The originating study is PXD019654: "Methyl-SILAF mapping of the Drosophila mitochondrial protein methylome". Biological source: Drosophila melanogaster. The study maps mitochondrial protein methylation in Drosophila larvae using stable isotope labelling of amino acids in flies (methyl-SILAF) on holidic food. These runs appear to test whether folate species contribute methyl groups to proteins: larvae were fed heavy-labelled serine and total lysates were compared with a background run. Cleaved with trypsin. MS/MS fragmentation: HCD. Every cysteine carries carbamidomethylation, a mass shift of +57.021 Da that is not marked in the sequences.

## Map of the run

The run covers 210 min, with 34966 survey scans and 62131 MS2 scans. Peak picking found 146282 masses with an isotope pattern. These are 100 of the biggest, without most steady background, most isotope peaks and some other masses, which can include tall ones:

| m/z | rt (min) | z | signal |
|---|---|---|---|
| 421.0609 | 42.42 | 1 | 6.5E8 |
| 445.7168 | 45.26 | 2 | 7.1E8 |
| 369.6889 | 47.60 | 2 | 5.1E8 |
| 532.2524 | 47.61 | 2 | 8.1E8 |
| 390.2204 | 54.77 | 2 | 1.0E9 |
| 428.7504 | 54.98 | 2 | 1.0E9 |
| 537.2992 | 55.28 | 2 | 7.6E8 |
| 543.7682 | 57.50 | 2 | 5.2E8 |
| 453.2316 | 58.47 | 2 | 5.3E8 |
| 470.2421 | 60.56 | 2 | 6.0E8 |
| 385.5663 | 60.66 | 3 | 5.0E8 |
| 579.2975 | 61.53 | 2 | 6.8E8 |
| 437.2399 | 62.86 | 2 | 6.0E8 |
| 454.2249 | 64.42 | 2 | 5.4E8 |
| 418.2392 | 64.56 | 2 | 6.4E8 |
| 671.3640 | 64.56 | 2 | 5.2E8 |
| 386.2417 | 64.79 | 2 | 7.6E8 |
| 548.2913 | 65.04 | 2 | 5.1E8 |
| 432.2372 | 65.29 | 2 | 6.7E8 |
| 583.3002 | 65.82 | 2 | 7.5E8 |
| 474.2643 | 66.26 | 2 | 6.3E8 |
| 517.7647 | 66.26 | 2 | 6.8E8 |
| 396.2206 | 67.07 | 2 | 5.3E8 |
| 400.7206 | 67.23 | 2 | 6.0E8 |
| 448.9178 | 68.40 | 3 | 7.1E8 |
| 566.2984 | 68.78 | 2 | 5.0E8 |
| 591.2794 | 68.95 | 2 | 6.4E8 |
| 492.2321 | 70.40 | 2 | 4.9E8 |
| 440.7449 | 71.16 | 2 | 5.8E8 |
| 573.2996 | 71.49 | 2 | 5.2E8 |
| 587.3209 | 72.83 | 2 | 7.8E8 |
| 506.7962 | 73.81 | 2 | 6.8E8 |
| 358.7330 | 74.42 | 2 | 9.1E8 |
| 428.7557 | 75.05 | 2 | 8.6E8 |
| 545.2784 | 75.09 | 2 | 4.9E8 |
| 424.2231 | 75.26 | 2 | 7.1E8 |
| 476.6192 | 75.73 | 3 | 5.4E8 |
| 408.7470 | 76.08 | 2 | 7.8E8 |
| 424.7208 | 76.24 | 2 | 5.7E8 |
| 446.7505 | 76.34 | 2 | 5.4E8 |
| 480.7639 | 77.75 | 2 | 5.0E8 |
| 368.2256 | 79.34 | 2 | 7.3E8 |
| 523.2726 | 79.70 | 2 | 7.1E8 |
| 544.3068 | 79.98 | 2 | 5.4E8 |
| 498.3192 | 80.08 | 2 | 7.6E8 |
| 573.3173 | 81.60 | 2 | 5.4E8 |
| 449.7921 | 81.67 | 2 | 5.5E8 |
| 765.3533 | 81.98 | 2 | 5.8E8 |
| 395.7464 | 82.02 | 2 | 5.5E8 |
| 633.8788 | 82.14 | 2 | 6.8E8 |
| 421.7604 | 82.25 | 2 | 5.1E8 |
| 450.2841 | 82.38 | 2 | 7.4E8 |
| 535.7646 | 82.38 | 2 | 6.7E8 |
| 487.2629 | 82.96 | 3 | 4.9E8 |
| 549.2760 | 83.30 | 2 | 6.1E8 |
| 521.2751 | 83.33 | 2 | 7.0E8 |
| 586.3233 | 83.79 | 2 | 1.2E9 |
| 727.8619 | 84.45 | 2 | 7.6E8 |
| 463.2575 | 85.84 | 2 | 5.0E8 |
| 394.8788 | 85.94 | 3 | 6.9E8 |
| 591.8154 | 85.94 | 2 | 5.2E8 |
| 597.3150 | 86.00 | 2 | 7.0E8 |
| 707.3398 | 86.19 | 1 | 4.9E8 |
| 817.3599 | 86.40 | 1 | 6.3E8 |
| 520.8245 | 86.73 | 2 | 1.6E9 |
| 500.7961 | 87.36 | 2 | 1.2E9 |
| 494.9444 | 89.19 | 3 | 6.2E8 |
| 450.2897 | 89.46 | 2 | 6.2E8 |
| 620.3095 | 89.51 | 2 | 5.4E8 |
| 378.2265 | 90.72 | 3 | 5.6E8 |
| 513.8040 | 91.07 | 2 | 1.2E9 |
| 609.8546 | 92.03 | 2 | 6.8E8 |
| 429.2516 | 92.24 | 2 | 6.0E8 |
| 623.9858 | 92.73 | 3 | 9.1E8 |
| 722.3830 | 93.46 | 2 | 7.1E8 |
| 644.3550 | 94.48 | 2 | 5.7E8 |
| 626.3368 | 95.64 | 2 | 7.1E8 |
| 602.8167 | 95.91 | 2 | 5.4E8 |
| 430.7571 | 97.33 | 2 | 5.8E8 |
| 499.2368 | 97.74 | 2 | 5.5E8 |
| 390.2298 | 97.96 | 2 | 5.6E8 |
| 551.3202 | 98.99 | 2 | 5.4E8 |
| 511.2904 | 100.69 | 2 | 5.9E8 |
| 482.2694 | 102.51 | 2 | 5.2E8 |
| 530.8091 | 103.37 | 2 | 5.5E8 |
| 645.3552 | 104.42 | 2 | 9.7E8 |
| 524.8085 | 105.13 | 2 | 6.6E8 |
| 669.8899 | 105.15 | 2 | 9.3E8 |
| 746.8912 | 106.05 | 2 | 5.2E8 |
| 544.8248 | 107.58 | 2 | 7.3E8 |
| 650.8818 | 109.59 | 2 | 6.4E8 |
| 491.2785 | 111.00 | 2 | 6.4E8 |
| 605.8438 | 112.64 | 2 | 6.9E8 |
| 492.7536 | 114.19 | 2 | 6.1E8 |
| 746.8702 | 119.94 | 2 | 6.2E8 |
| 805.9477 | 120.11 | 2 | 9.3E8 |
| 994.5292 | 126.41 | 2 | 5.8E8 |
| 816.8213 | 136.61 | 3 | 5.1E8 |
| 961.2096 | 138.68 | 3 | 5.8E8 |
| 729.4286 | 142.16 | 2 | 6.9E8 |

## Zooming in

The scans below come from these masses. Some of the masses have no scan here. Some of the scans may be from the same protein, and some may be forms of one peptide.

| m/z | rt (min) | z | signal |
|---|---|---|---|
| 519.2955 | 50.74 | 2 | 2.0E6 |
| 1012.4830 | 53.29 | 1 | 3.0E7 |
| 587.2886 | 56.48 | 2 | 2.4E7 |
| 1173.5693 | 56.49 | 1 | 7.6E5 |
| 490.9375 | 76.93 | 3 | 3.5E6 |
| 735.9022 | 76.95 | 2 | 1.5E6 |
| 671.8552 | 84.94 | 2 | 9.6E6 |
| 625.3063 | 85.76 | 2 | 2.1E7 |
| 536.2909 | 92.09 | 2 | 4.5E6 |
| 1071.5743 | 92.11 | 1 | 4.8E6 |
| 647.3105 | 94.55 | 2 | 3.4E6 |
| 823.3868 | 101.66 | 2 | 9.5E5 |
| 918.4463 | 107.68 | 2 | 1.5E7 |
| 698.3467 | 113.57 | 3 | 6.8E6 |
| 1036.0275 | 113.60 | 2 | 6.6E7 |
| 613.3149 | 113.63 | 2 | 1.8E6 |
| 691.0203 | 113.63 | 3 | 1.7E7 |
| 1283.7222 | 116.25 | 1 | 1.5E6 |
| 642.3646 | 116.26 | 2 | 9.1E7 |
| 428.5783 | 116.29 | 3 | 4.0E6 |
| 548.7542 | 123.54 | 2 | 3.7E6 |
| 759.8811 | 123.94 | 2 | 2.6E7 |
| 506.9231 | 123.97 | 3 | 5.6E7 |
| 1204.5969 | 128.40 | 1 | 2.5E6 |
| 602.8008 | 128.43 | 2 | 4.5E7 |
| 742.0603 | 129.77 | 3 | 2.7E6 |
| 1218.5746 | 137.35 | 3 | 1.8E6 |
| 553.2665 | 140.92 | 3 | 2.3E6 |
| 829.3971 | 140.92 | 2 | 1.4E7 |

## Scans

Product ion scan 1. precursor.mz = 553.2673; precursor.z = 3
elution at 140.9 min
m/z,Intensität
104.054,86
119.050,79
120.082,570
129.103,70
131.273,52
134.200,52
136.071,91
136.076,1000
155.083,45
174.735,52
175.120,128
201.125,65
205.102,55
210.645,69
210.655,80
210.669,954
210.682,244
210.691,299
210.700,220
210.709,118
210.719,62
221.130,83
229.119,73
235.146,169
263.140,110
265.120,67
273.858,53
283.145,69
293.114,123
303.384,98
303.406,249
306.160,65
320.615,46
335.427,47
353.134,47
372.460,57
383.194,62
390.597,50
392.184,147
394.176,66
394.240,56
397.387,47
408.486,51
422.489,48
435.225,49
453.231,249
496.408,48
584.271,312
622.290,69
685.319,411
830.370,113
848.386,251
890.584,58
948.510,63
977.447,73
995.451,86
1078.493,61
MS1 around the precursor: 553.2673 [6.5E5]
Possible sequences: {"VYEVATFYTMFMR": "99%"}
Peak identities: 175.12 [y1], 306.16 [y2], 453.23 [y3], 584.27 [y4], 685.32 [y5], 848.39 [y6], 995.45 [y7], 263.14 [b2], 392.18 [b3], 830.37 [y6-H2O], 977.45 [y7-H2O], 1078.49 [y8-H2O], 235.15 [a2], 201.13 [int. EV-CO], 229.12 [int. EV], 265.12 [int. YT], 293.11 [int. YE], 104.05 [imm. M], 120.08 [imm. F], 136.08 [imm. Y]

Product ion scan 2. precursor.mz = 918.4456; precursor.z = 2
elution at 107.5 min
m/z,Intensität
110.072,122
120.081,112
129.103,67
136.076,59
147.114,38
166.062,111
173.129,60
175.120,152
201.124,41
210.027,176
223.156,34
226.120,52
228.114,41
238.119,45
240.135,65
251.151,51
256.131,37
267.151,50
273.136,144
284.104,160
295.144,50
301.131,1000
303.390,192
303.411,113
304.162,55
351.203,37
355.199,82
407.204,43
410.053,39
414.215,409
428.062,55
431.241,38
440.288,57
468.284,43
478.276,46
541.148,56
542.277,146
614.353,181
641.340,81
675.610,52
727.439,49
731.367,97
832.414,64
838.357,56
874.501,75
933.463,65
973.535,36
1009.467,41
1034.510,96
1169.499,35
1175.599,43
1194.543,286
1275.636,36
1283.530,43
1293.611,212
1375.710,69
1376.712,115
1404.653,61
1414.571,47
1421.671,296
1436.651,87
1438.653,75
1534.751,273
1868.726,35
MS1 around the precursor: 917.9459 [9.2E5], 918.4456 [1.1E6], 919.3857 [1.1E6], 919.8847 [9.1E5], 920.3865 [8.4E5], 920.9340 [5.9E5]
Possible sequences: {"YHIQVCTTTPCWLR selected as M+1": "99%"}
Peak identities: 175.12 [y1], 731.37 [y5], 832.41 [y6], 933.46 [y7], 1034.51 [y8], 1194.54 [y9], 1293.61 [y10], 1421.67 [y11], 1534.75 [y12], 301.13 [b2], 414.22 [b3], 542.28 [b4], 641.34 [b5], 1404.65 [y11-NH3], 273.14 [a2], 223.16 [int. HI-CO], 251.15 [int. HI], 478.28 [int. HIQV], 110.07 [imm. H], 136.08 [imm. Y]

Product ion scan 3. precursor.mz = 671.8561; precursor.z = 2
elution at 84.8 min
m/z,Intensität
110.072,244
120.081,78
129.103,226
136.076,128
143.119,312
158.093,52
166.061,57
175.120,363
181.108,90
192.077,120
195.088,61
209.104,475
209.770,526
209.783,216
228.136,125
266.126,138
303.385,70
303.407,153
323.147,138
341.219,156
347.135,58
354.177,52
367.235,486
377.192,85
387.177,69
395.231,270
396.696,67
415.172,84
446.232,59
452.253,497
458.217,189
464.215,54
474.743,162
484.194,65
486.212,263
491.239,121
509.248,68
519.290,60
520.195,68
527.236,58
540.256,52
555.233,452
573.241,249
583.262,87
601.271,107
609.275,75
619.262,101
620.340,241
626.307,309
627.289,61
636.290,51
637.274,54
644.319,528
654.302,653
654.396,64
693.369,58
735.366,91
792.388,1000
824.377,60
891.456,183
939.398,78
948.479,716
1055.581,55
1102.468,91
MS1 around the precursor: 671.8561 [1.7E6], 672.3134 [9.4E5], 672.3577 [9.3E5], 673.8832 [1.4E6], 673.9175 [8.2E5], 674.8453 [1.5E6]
Possible sequences: {"[Gln->pyro-Glu]-QLGIGVGDTTKDR": "99%"}
Peak identities: 175.12 [y1], 519.29 [y4], 620.34 [y5], 735.37 [y6], 792.39 [y7], 396.70 [y7 2+], 891.46 [y8], 446.23 [y8 2+], 948.48 [y9], 474.74 [y9 2+], 395.23 [b4], 452.25 [b5], 158.09 [y1-NH3], 367.24 [a4], 228.14 [int. GIG], 341.22 [int. LGIG]

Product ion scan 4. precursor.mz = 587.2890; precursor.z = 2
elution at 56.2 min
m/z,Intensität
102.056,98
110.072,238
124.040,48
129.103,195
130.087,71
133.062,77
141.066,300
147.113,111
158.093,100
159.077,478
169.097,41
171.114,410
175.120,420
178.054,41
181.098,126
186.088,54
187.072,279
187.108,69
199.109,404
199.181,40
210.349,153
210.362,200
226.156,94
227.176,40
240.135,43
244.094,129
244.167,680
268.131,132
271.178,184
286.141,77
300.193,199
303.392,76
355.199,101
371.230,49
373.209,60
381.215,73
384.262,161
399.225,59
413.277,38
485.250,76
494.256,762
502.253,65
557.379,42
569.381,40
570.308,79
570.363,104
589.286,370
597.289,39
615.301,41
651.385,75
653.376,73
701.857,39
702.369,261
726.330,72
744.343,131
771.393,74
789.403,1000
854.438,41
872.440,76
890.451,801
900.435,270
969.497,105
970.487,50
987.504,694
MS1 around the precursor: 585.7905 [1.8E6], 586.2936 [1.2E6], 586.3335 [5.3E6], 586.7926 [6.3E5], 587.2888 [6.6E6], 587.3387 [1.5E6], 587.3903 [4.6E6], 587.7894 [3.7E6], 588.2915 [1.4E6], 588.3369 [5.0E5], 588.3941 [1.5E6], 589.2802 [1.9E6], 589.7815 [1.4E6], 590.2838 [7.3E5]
Possible sequences: {"GEPTSLSEEPK": "99%"}
Peak identities: 147.11 [y1], 244.17 [y2], 373.21 [y3], 502.25 [y4], 589.29 [y5], 702.37 [y6], 789.40 [y7], 890.45 [y8], 987.50 [y9], 494.26 [y9 2+], 187.07 [b2], 129.10 [y1-H2O], 130.09 [y1-NH3], 226.16 [y2-H2O], 355.20 [y3-H2O], 286.14 [y5-H2O 2+], 771.39 [y7-H2O], 872.44 [y8-H2O], 969.50 [y9-H2O], 485.25 [y9-H2O 2+], 159.08 [a2], 171.11 [int. PT-CO], 181.10 [int. PT-H2O], 199.11 [int. PT], 399.23 [int. PTSL], 615.30 [int. PTSLSE], 102.06 [imm. E]

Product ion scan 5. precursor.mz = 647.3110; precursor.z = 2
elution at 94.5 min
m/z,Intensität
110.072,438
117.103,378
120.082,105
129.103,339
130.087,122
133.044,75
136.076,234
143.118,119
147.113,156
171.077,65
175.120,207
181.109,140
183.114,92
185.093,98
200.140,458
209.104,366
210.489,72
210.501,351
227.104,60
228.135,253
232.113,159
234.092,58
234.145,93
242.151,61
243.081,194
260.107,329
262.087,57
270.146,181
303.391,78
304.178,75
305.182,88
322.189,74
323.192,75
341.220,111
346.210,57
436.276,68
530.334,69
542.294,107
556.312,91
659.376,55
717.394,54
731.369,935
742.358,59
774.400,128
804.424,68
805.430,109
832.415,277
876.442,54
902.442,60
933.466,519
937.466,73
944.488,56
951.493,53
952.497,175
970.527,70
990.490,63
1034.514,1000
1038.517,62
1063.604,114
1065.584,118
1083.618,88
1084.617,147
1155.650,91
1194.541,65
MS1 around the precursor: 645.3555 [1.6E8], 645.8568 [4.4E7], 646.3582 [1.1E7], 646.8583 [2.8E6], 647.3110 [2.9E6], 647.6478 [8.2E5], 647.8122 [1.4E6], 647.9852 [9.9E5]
Possible sequences: {"VCTTTPCWLR": "99%"}
Peak identities: 175.12 [y1], 731.37 [y5], 832.42 [y6], 933.47 [y7], 1034.51 [y8], 1194.54 [y9], 260.11 [b2], 232.11 [a2], 133.04 [imm. C(cam)]

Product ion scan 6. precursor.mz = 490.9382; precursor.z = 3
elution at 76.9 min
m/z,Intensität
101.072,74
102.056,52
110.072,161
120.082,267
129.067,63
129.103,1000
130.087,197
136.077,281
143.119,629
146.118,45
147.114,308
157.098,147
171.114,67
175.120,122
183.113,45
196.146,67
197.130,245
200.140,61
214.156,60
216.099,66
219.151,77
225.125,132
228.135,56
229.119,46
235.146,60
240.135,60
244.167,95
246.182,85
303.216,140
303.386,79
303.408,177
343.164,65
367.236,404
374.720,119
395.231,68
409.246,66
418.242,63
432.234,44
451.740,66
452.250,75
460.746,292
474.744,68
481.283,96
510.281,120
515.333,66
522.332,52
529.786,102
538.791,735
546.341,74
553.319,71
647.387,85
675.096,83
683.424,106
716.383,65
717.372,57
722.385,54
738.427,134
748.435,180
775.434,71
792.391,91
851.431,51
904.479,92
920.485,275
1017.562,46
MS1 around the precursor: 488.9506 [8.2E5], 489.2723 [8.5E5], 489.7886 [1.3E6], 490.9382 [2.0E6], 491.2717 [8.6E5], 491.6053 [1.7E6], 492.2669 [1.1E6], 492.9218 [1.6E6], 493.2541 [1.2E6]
Against scan 3, the neutral mass is about 128.10 Da heavier. Recurring here: scan 3's b4 and b5. Shifted by that mass, divided by the ion's charge: that scan's y1 to 303.22 (y2 here), y4 to 647.39 (y5 here), y5 to 748.44 (y6 here), y7 to 920.49 (y8 here), y7 2+ to 460.75 (y8 2+ here).
Possible sequences: {"[Gln->pyro-Glu]-QLGIGVGDTTKDRK": "99%"}
Peak identities: 147.11 [y1], 303.22 [y2], 418.24 [y3], 546.34 [y4], 647.39 [y5], 748.44 [y6], 374.72 [y6 2+], 432.23 [y7 2+], 920.49 [y8], 460.75 [y8 2+], 510.28 [y9 2+], 538.79 [y10 2+], 225.13 [b2], 395.23 [b4], 452.25 [b5], 129.10 [y1-H2O], 130.09 [y1-NH3], 451.74 [y8-H2O 2+], 529.79 [y10-H2O 2+], 197.13 [a2], 367.24 [a4], 101.07 [imm. Q]
Probably co-isolated: INDLIESGVKEGAK (3+), giving 228.14 [b2], 343.16 [b3], 775.43 [y8], 904.48 [y9], 1017.56 [y10]

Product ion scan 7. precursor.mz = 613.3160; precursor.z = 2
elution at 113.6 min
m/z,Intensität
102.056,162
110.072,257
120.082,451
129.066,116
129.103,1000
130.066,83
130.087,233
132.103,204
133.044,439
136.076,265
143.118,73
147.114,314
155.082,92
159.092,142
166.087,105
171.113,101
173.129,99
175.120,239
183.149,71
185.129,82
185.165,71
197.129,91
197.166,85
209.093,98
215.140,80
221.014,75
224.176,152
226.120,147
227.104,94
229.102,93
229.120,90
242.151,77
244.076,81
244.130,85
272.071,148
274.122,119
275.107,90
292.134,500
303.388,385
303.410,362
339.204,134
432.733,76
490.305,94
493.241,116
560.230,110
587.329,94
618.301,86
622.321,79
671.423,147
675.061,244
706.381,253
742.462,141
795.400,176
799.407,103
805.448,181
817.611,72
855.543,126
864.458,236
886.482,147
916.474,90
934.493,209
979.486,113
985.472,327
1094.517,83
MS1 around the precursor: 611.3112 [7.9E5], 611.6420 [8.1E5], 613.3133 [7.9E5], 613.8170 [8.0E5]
Possible sequences: {"KFTISEVECL": "99%"}
Peak identities: 132.10 [y1], 292.13 [y2], 490.31 [b4], 706.38 [b6], 805.45 [b7], 934.49 [b8], 1094.52 [b9], 274.12 [y2-H2O], 916.47 [b8-H2O], 102.06 [imm. E], 120.08 [imm. F], 133.04 [imm. C(cam)]

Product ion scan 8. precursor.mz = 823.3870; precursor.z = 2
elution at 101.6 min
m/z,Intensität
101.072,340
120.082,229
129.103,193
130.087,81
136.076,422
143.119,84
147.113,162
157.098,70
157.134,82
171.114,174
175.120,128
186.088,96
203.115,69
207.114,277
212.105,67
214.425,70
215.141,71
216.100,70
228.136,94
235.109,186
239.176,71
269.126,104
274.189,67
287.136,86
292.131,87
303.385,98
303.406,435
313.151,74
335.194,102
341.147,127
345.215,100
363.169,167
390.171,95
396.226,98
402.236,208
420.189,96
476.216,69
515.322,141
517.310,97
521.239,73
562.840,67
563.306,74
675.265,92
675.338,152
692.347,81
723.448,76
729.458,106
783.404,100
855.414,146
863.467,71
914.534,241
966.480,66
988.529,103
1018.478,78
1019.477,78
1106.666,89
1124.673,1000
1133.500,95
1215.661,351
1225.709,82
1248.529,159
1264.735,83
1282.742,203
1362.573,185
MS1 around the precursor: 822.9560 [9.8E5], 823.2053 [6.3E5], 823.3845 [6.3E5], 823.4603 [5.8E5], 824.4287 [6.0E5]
Possible sequences: {"VAINDDYYEDLTSK": "99%"}
Peak identities: 147.11 [y1], 335.19 [y3], 563.31 [y5], 692.35 [y6], 855.41 [y7], 1018.48 [y8], 1133.50 [y9], 1248.53 [y10], 1362.57 [y11], 171.11 [b2], 129.10 [y1-H2O], 130.09 [y1-NH3], 143.12 [a2], 136.08 [imm. Y], 1019.48 [y8 M+1]

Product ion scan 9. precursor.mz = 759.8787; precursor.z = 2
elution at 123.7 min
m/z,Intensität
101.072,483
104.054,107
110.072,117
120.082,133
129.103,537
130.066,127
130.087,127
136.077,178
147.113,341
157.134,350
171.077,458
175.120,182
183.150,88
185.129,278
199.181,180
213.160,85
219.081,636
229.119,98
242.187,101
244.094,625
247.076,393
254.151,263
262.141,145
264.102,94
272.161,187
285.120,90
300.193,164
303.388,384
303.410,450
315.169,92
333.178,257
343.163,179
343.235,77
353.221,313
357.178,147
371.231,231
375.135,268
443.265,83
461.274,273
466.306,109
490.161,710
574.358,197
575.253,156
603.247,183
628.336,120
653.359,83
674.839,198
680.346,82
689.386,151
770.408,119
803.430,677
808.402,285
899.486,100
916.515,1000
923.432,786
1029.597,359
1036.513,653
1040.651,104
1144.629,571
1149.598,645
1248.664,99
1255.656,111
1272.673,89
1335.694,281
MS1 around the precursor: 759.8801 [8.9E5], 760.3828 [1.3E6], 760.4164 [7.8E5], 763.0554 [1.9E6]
Possible sequences: {"DMQDILNDLKADK": "99%"}
Peak identities: 147.11 [y1], 262.14 [y2], 333.18 [y3], 461.27 [y4], 574.36 [y5], 689.39 [y6], 803.43 [y7], 916.52 [y8], 1029.60 [y9], 1144.63 [y10], 1272.67 [y11], 247.08 [b2], 375.14 [b3], 490.16 [b4], 603.25 [b5], 129.10 [y1-H2O], 130.09 [y1-NH3], 315.17 [y3-H2O], 443.27 [y4-H2O], 899.49 [y8-NH3], 1255.66 [y11-NH3], 628.34 [y11-NH3 2+], 219.08 [a2], 575.25 [a5], 229.12 [int. DI], 242.19 [int. LK], 244.09 [int. QD], 343.16 [int. LND], 357.18 [int. QDI], 101.07 [imm. Q], 104.05 [imm. M]
Probably co-isolated: AISVLIDQMSSISR (2+), giving 175.12 [y1], 185.13 [b2], 272.16 [b3], 371.23 [b4], 680.35 [y6], 808.40 [y7], 923.43 [y8], 1036.51 [y9], 1149.60 [y10], 1248.66 [y11], 1335.69 [y12]

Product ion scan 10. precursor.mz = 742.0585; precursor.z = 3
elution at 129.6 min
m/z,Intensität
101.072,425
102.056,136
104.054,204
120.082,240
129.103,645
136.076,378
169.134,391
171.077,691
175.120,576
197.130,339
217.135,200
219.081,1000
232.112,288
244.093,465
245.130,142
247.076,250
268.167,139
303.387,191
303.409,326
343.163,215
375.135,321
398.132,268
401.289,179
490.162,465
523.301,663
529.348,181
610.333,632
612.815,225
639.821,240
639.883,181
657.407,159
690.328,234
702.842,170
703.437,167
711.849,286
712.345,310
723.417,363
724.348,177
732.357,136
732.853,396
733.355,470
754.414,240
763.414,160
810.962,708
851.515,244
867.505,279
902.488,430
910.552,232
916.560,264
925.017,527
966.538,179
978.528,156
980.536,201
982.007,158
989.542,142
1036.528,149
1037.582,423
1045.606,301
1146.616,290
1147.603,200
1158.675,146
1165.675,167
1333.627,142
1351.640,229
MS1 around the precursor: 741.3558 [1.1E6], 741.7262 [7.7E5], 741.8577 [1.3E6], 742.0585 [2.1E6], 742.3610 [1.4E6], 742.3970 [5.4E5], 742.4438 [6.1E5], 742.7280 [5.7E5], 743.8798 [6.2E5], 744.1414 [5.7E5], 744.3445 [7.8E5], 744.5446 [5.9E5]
Possible sequences: {"DMQDILNDLKADKISPPGPR selected as M+1": "99%"}
Peak identities: 175.12 [y1], 523.30 [y5], 610.33 [y6], 723.42 [y7], 851.52 [y8], 966.54 [y9], 1037.58 [y10], 1165.68 [y11], 639.88 [y12 2+], 754.41 [y14 2+], 810.96 [y15 2+], 867.51 [y16 2+], 925.02 [y17 2+], 247.08 [b2], 375.14 [b3], 490.16 [b4], 980.54 [y18-NH3 2+], 219.08 [a2], 343.16 [int. LND], 101.07 [imm. Q], 104.05 [imm. M]

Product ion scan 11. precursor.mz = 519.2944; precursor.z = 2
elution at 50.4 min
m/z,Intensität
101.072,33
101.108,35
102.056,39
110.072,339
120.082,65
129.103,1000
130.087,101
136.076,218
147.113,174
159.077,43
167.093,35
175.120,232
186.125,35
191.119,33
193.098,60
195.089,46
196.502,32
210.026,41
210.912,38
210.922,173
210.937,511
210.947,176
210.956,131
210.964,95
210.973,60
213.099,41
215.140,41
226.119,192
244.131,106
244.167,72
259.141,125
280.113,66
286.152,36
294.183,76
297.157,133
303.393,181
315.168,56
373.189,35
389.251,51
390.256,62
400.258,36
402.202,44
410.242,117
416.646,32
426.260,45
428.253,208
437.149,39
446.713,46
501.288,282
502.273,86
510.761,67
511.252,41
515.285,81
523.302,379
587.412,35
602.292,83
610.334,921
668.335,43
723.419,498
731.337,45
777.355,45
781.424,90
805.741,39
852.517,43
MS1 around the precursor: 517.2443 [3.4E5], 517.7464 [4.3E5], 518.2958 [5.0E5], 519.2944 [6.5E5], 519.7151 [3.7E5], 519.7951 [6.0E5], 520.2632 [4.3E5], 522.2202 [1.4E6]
Possible sequences: {"ADKISPPGPR": "99%"}
Peak identities: 175.12 [y1], 523.30 [y5], 610.33 [y6], 723.42 [y7], 426.26 [y8 2+], 315.17 [b3], 428.25 [b4], 515.29 [b5], 297.16 [b3-H2O], 410.24 [b4-H2O], 159.08 [a2], 400.26 [a4], 101.11 [imm. K]

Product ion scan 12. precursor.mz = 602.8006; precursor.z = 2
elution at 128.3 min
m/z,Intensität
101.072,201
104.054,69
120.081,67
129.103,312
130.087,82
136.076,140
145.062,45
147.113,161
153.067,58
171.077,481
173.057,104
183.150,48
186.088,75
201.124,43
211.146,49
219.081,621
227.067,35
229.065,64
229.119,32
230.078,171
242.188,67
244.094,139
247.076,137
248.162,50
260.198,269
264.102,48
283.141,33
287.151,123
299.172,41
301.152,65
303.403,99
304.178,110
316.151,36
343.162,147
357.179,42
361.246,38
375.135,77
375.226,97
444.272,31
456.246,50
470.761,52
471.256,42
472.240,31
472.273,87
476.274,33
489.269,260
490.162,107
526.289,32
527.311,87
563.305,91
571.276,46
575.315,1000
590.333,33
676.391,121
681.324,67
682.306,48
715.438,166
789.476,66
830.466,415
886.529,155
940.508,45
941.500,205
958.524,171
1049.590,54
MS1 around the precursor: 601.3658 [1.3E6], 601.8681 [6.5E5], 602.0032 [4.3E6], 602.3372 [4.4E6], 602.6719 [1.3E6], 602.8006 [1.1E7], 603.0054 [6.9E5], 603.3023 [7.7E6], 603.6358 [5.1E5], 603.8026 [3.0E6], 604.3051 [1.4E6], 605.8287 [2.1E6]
Compared with scan 9, this peptide measures about 314.16 Da lighter. Recurring here: scan 9's b2, b3, b4 and y1. Moved by the same mass: that scan's y5 to 260.20 (y2 here), y6 to 375.23 (y3 here), y7 to 489.27 (y4 here), y9 to 715.44 (y6 here), y10 to 830.47 (y7 here).
Possible sequences: {"DMQDILNDLK": "99%"}
Peak identities: 147.11 [y1], 260.20 [y2], 375.23 [y3], 489.27 [y4], 715.44 [y6], 830.47 [y7], 958.52 [y8], 247.08 [b2], 375.14 [b3], 490.16 [b4], 129.10 [y1-H2O], 130.09 [y1-NH3], 242.19 [y2-H2O], 471.26 [y4-H2O], 472.24 [y4-NH3], 940.51 [y8-H2O], 941.50 [y8-NH3], 470.76 [y8-H2O 2+], 229.07 [b2-H2O], 219.08 [a2], 343.16 [int. LND], 357.18 [int. QDI], 456.25 [int. DILN], 101.07 [imm. Q], 104.05 [imm. M]

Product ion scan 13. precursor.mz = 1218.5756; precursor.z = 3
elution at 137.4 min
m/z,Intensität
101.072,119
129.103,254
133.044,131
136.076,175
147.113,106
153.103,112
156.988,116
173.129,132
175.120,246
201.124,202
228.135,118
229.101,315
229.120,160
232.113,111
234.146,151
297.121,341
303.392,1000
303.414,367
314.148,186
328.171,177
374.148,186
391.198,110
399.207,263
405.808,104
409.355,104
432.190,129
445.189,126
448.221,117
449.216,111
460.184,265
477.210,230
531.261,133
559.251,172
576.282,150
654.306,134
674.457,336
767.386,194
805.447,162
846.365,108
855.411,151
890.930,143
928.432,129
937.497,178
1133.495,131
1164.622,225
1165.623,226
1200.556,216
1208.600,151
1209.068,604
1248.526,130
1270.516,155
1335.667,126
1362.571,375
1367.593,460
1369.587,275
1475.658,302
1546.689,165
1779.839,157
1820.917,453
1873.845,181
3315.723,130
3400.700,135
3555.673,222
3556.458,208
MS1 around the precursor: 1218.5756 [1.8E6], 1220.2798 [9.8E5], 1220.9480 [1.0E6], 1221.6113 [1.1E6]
Possible sequences: {"KFTISEVECLGACVNAPMVAINDDYYEDLTSK selected as M+1": "90%"}
Peak identities: 147.11 [y1], 234.15 [y2], 855.41 [y7], 1133.50 [y9], 1248.53 [y10], 1362.57 [y11], 1475.66 [y12], 1546.69 [y13], 1873.85 [y16], 805.45 [b7], 1335.67 [b12], 1779.84 [b16], 129.10 [y1-H2O], 928.43 [y16-H2O 2+], 133.04 [imm. C(cam)], 136.08 [imm. Y]

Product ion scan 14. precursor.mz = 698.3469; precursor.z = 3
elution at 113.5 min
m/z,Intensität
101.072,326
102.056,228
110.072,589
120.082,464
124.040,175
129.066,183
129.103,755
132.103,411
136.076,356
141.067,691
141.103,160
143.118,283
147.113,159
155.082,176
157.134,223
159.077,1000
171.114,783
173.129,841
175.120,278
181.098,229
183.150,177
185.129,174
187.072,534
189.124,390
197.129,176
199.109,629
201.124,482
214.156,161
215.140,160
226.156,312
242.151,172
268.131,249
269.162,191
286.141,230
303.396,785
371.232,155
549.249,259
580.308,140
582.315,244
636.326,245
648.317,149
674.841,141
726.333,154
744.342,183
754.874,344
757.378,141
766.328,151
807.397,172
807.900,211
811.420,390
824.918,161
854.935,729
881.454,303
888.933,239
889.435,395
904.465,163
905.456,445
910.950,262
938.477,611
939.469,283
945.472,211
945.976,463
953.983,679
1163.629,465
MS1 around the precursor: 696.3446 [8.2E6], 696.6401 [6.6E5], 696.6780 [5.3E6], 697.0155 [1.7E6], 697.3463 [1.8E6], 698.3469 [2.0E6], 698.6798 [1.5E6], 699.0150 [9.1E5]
Possible sequences: no confident match

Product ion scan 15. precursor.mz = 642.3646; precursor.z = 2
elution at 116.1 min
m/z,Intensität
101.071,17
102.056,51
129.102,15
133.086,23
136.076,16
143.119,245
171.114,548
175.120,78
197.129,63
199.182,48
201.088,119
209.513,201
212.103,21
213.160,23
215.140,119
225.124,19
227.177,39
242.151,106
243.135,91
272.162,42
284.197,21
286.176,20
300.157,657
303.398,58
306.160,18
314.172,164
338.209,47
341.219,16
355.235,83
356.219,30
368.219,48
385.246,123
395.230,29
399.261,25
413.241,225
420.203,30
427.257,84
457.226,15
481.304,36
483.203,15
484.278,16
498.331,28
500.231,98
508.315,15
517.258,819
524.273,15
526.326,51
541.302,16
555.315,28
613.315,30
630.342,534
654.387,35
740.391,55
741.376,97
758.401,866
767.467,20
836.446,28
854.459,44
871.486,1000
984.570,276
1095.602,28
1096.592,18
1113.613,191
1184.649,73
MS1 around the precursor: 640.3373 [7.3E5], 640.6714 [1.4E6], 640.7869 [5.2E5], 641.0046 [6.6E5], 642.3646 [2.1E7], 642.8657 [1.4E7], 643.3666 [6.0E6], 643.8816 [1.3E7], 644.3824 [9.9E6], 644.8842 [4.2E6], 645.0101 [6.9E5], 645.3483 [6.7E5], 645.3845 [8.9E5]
Possible sequences: {"VAEILQLPNMR": "99%"}
Peak identities: 175.12 [y1], 306.16 [y2], 420.20 [y3], 517.26 [y4], 630.34 [y5], 758.40 [y6], 871.49 [y7], 984.57 [y8], 1113.61 [y9], 1184.65 [y10], 171.11 [b2], 300.16 [b3], 413.24 [b4], 526.33 [b5], 654.39 [b6], 767.47 [b7], 500.23 [y4-NH3], 613.32 [y5-NH3], 741.38 [y6-NH3], 854.46 [y7-NH3], 484.28 [y8-NH3 2+], 1095.60 [y9-H2O], 1096.59 [y9-NH3], 395.23 [b4-H2O], 508.32 [b5-H2O], 143.12 [a2], 272.16 [a3], 385.25 [a4], 498.33 [a5], 199.18 [int. IL-CO], 201.09 [int. AE], 212.10 [int. PN], 215.14 [int. EI-CO], 225.12 [int. EI-H2O], 227.18 [int. IL], 242.15 [int. LQ], 243.14 [int. EI], 314.17 [int. AEI], 338.21 [int. EIL-H2O], 355.24 [int. ILQ], 356.22 [int. EIL], 427.26 [int. AEIL], 101.07 [imm. Q], 102.06 [imm. E]

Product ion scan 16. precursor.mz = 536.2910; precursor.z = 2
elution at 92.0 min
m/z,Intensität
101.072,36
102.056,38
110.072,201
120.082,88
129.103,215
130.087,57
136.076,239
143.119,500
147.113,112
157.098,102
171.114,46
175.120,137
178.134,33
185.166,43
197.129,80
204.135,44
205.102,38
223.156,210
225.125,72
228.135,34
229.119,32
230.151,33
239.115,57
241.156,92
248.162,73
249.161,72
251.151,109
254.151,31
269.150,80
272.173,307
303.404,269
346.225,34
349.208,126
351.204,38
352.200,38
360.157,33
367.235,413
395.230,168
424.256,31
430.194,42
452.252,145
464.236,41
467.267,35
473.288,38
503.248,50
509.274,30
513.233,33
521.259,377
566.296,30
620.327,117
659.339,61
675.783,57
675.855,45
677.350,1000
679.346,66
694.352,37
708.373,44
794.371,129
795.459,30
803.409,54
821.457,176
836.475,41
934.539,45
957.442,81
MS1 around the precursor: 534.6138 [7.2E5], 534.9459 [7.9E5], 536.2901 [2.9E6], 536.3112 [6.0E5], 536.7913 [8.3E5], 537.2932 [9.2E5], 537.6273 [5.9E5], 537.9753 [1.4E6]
Compared with scan 3, this peptide measures about 271.13 Da lighter. Shared peaks include scan 3's b4 and b5. Shifted by that mass: scan 3's y4 to 248.16 (y2 here), y5 to 349.21 (y3 here), y6 to 464.24 (y4 here), y7 to 521.26 (y5 here), y8 to 620.33 (y6 here).
Possible sequences: {"[Gln->pyro-Glu]-QLGIGVGDTTK": "99%"}
Peak identities: 147.11 [y1], 248.16 [y2], 349.21 [y3], 464.24 [y4], 521.26 [y5], 620.33 [y6], 677.35 [y7], 225.13 [b2], 395.23 [b4], 452.25 [b5], 129.10 [y1-H2O], 130.09 [y1-NH3], 230.15 [y2-H2O], 503.25 [y5-H2O], 659.34 [y7-H2O], 197.13 [a2], 254.15 [a3], 367.24 [a4], 424.26 [a5], 228.14 [int. GIG], 101.07 [imm. Q]

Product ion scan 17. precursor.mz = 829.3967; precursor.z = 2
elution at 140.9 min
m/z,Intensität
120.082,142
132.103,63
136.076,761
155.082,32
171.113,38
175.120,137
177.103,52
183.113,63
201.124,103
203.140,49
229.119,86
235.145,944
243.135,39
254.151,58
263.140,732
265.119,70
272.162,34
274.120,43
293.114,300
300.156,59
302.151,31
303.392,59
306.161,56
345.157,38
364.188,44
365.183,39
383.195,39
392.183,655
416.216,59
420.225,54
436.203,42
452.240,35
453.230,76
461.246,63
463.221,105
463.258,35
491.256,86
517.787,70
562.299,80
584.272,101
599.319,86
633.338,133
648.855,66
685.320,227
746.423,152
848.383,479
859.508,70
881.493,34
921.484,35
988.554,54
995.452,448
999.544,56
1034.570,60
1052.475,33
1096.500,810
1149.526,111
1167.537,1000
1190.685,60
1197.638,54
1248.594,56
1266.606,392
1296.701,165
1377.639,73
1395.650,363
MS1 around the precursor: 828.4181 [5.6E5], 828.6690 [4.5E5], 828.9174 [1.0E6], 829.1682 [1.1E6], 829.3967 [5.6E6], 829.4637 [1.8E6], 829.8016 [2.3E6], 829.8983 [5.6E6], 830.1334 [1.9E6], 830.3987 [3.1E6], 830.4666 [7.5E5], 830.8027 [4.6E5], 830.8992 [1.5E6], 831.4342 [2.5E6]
Same neutral mass as scan 1, at another charge and at about the same time. The peaks in common include that scan's b3, y1, y2, y3, y4, y5, y6 and y7.
Possible sequences: {"VYEVATFYTMFMR": "99%"}
Peak identities: 175.12 [y1], 306.16 [y2], 453.23 [y3], 584.27 [y4], 685.32 [y5], 848.38 [y6], 995.45 [y7], 1096.50 [y8], 1167.54 [y9], 1266.61 [y10], 1395.65 [y11], 263.14 [b2], 392.18 [b3], 491.26 [b4], 436.20 [y3-NH3], 1149.53 [y9-H2O], 1248.59 [y10-H2O], 1377.64 [y11-H2O], 235.15 [a2], 364.19 [a3], 463.26 [a4], 171.11 [int. VA], 201.12 [int. EV-CO], 229.12 [int. EV], 254.15 [int. VAT-H2O], 265.12 [int. YT], 272.16 [int. VAT], 293.11 [int. YE], 300.16 [int. EVA], 463.22 [int. YEVA], 120.08 [imm. F], 136.08 [imm. Y]

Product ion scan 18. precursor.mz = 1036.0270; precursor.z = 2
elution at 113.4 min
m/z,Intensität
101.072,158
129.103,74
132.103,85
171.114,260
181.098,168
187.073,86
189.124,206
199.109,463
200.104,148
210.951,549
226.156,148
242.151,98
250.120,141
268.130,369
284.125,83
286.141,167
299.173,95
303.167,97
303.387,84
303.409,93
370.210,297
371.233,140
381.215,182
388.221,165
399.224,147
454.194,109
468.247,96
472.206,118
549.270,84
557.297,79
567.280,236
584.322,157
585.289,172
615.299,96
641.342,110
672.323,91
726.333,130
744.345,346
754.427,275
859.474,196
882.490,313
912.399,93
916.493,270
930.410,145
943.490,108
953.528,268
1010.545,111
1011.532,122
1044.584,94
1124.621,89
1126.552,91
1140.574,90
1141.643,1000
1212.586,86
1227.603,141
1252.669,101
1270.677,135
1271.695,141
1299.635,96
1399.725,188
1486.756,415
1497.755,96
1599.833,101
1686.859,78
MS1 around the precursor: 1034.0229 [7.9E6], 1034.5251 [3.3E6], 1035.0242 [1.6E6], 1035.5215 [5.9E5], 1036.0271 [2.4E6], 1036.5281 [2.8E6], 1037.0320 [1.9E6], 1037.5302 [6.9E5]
Relative to scan 4, the neutral mass is about 897.48 Da heavier. Recurring here: that scan's b2. Shifted by that mass: scan 4's y1 to 1044.58 (y11 here), y2 to 1141.64 (y12 here), y3 to 1270.68 (y13 here), y4 to 1399.73 (y14 here), y5 to 1486.76 (y15 here).
Possible sequences: {"GEPTSLSEEPKGPGFGLQAGL": "99%"}
Peak identities: 132.10 [y1], 189.12 [y2], 388.22 [y4], 859.47 [y9], 916.49 [y10], 1044.58 [y11], 1141.64 [y12], 1270.68 [y13], 1399.73 [y14], 1486.76 [y15], 1599.83 [y16], 1686.86 [y17], 187.07 [b2], 284.13 [b3], 472.21 [b5], 585.29 [b6], 672.32 [b7], 930.41 [b9], 1212.59 [b12], 171.11 [y2-H2O], 242.15 [y3-H2O], 370.21 [y4-H2O], 1124.62 [y12-NH3], 1252.67 [y13-H2O], 454.19 [b5-H2O], 567.28 [b6-H2O], 912.40 [b9-H2O], 557.30 [a6], 268.13 [int. PTS-H2O], 286.14 [int. PTS], 299.17 [int. GLQ], 399.22 [int. PTSL], 584.32 [int. PKGPGF], 615.30 [int. PTSLSE], 101.07 [imm. Q]

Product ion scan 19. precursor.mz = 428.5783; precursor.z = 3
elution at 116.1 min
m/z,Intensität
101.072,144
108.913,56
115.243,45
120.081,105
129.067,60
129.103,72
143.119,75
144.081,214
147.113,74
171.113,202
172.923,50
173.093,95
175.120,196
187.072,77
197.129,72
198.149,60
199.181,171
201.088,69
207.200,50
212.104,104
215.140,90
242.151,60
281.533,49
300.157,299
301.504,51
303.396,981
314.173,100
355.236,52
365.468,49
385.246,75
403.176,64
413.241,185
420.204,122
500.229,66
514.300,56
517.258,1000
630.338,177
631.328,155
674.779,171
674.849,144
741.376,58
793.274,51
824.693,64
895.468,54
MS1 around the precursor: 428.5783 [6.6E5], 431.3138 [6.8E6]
Same neutral mass as scan 15, at another charge and at about the same time. Recurring here: scan 15's b2, b3, b4, y1, y3, y4 and y5.
Possible sequences: {"VAEILQLPNMR": "99%"}
Peak identities: 175.12 [y1], 420.20 [y3], 517.26 [y4], 630.34 [y5], 171.11 [b2], 300.16 [b3], 413.24 [b4], 403.18 [y3-NH3], 500.23 [y4-NH3], 741.38 [y6-NH3], 143.12 [a2], 385.25 [a4], 314.17 [int. AEI], 355.24 [int. ILQ], 101.07 [imm. Q]

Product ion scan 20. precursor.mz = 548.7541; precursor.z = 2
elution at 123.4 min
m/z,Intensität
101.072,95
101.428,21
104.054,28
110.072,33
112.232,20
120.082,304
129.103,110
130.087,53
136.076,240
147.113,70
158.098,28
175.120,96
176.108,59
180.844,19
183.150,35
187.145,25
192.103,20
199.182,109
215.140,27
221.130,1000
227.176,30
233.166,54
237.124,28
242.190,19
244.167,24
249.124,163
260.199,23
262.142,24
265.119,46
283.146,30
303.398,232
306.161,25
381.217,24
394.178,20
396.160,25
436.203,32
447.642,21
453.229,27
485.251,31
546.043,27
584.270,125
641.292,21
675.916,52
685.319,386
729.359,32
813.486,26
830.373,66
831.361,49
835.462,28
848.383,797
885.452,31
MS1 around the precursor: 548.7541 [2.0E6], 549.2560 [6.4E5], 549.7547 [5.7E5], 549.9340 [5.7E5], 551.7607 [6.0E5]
Compared with scan 17, the neutral mass is about 561.29 Da lighter. The peaks in common include that scan's y1, y2, y3, y4, y5 and y6.
Possible sequences: {"TFYTMFMR": "99%"}
Peak identities: 175.12 [y1], 306.16 [y2], 453.23 [y3], 584.27 [y4], 685.32 [y5], 848.38 [y6], 249.12 [b2], 436.20 [y3-NH3], 830.37 [y6-H2O], 831.36 [y6-NH3], 394.18 [b3-H2O], 221.13 [a2], 237.12 [int. YT-CO], 265.12 [int. YT], 396.16 [int. YTM], 104.05 [imm. M], 120.08 [imm. F], 136.08 [imm. Y]

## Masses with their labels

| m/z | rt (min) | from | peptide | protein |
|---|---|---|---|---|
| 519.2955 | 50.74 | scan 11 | ADKISPPGPR | ND-24 |
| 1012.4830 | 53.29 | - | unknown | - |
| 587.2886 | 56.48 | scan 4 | GEPTSLSEEPK | ND-24 |
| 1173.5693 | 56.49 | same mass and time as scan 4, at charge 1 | GEPTSLSEEPK | ND-24 |
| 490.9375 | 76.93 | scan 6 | [Gln->pyro-Glu]-QLGIGVGDTTKDRK | ND-24 |
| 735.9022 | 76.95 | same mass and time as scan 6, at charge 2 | [Gln->pyro-Glu]-QLGIGVGDTTKDRK | ND-24 |
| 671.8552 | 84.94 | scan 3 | [Gln->pyro-Glu]-QLGIGVGDTTKDR | ND-24 |
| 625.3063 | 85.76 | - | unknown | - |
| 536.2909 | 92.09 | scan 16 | [Gln->pyro-Glu]-QLGIGVGDTTK | ND-24 |
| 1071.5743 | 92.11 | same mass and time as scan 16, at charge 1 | [Gln->pyro-Glu]-QLGIGVGDTTK | ND-24 |
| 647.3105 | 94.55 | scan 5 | VCTTTPCWLR | ND-24 |
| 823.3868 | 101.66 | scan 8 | VAINDDYYEDLTSK | ND-24 |
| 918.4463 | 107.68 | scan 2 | YHIQVCTTTPCWLR selected as M+1 | ND-24 |
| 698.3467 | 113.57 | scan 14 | unknown | - |
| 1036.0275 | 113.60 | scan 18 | GEPTSLSEEPKGPGFGLQAGL | ND-24 |
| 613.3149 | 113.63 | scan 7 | KFTISEVECL | ND-24 |
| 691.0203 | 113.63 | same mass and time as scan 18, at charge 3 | GEPTSLSEEPKGPGFGLQAGL | ND-24 |
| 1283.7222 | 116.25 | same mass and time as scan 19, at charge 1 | VAEILQLPNMR | ND-24 |
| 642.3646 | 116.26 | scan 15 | VAEILQLPNMR | ND-24 |
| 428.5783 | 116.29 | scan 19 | VAEILQLPNMR | ND-24 |
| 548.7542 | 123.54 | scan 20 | TFYTMFMR | ND-24 |
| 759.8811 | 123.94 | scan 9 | DMQDILNDLKADK | ND-24 |
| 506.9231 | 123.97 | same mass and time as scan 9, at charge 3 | DMQDILNDLKADK | ND-24 |
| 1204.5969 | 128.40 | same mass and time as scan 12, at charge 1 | DMQDILNDLK | ND-24 |
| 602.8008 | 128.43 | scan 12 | DMQDILNDLK | ND-24 |
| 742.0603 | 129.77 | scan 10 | DMQDILNDLKADKISPPGPR selected as M+1 | ND-24 |
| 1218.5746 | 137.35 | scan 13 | KFTISEVECLGACVNAPMVAINDDYYEDLTSK selected as M+1 | ND-24 |
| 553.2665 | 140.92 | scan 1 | VYEVATFYTMFMR | ND-24 |
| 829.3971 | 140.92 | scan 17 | VYEVATFYTMFMR | ND-24 |

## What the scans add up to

- Scans 1, 2, 3, 4, 5, 6, 7, 8, 9, 10, 11, 12, 13, 15, 16, 17, 18, 19 and 20: 17 peptides of GH08937p (ND-24, Q7JYN2). These scans cover residues 121-144, 150-163, 175-239 and 249-269 of its 269 residues.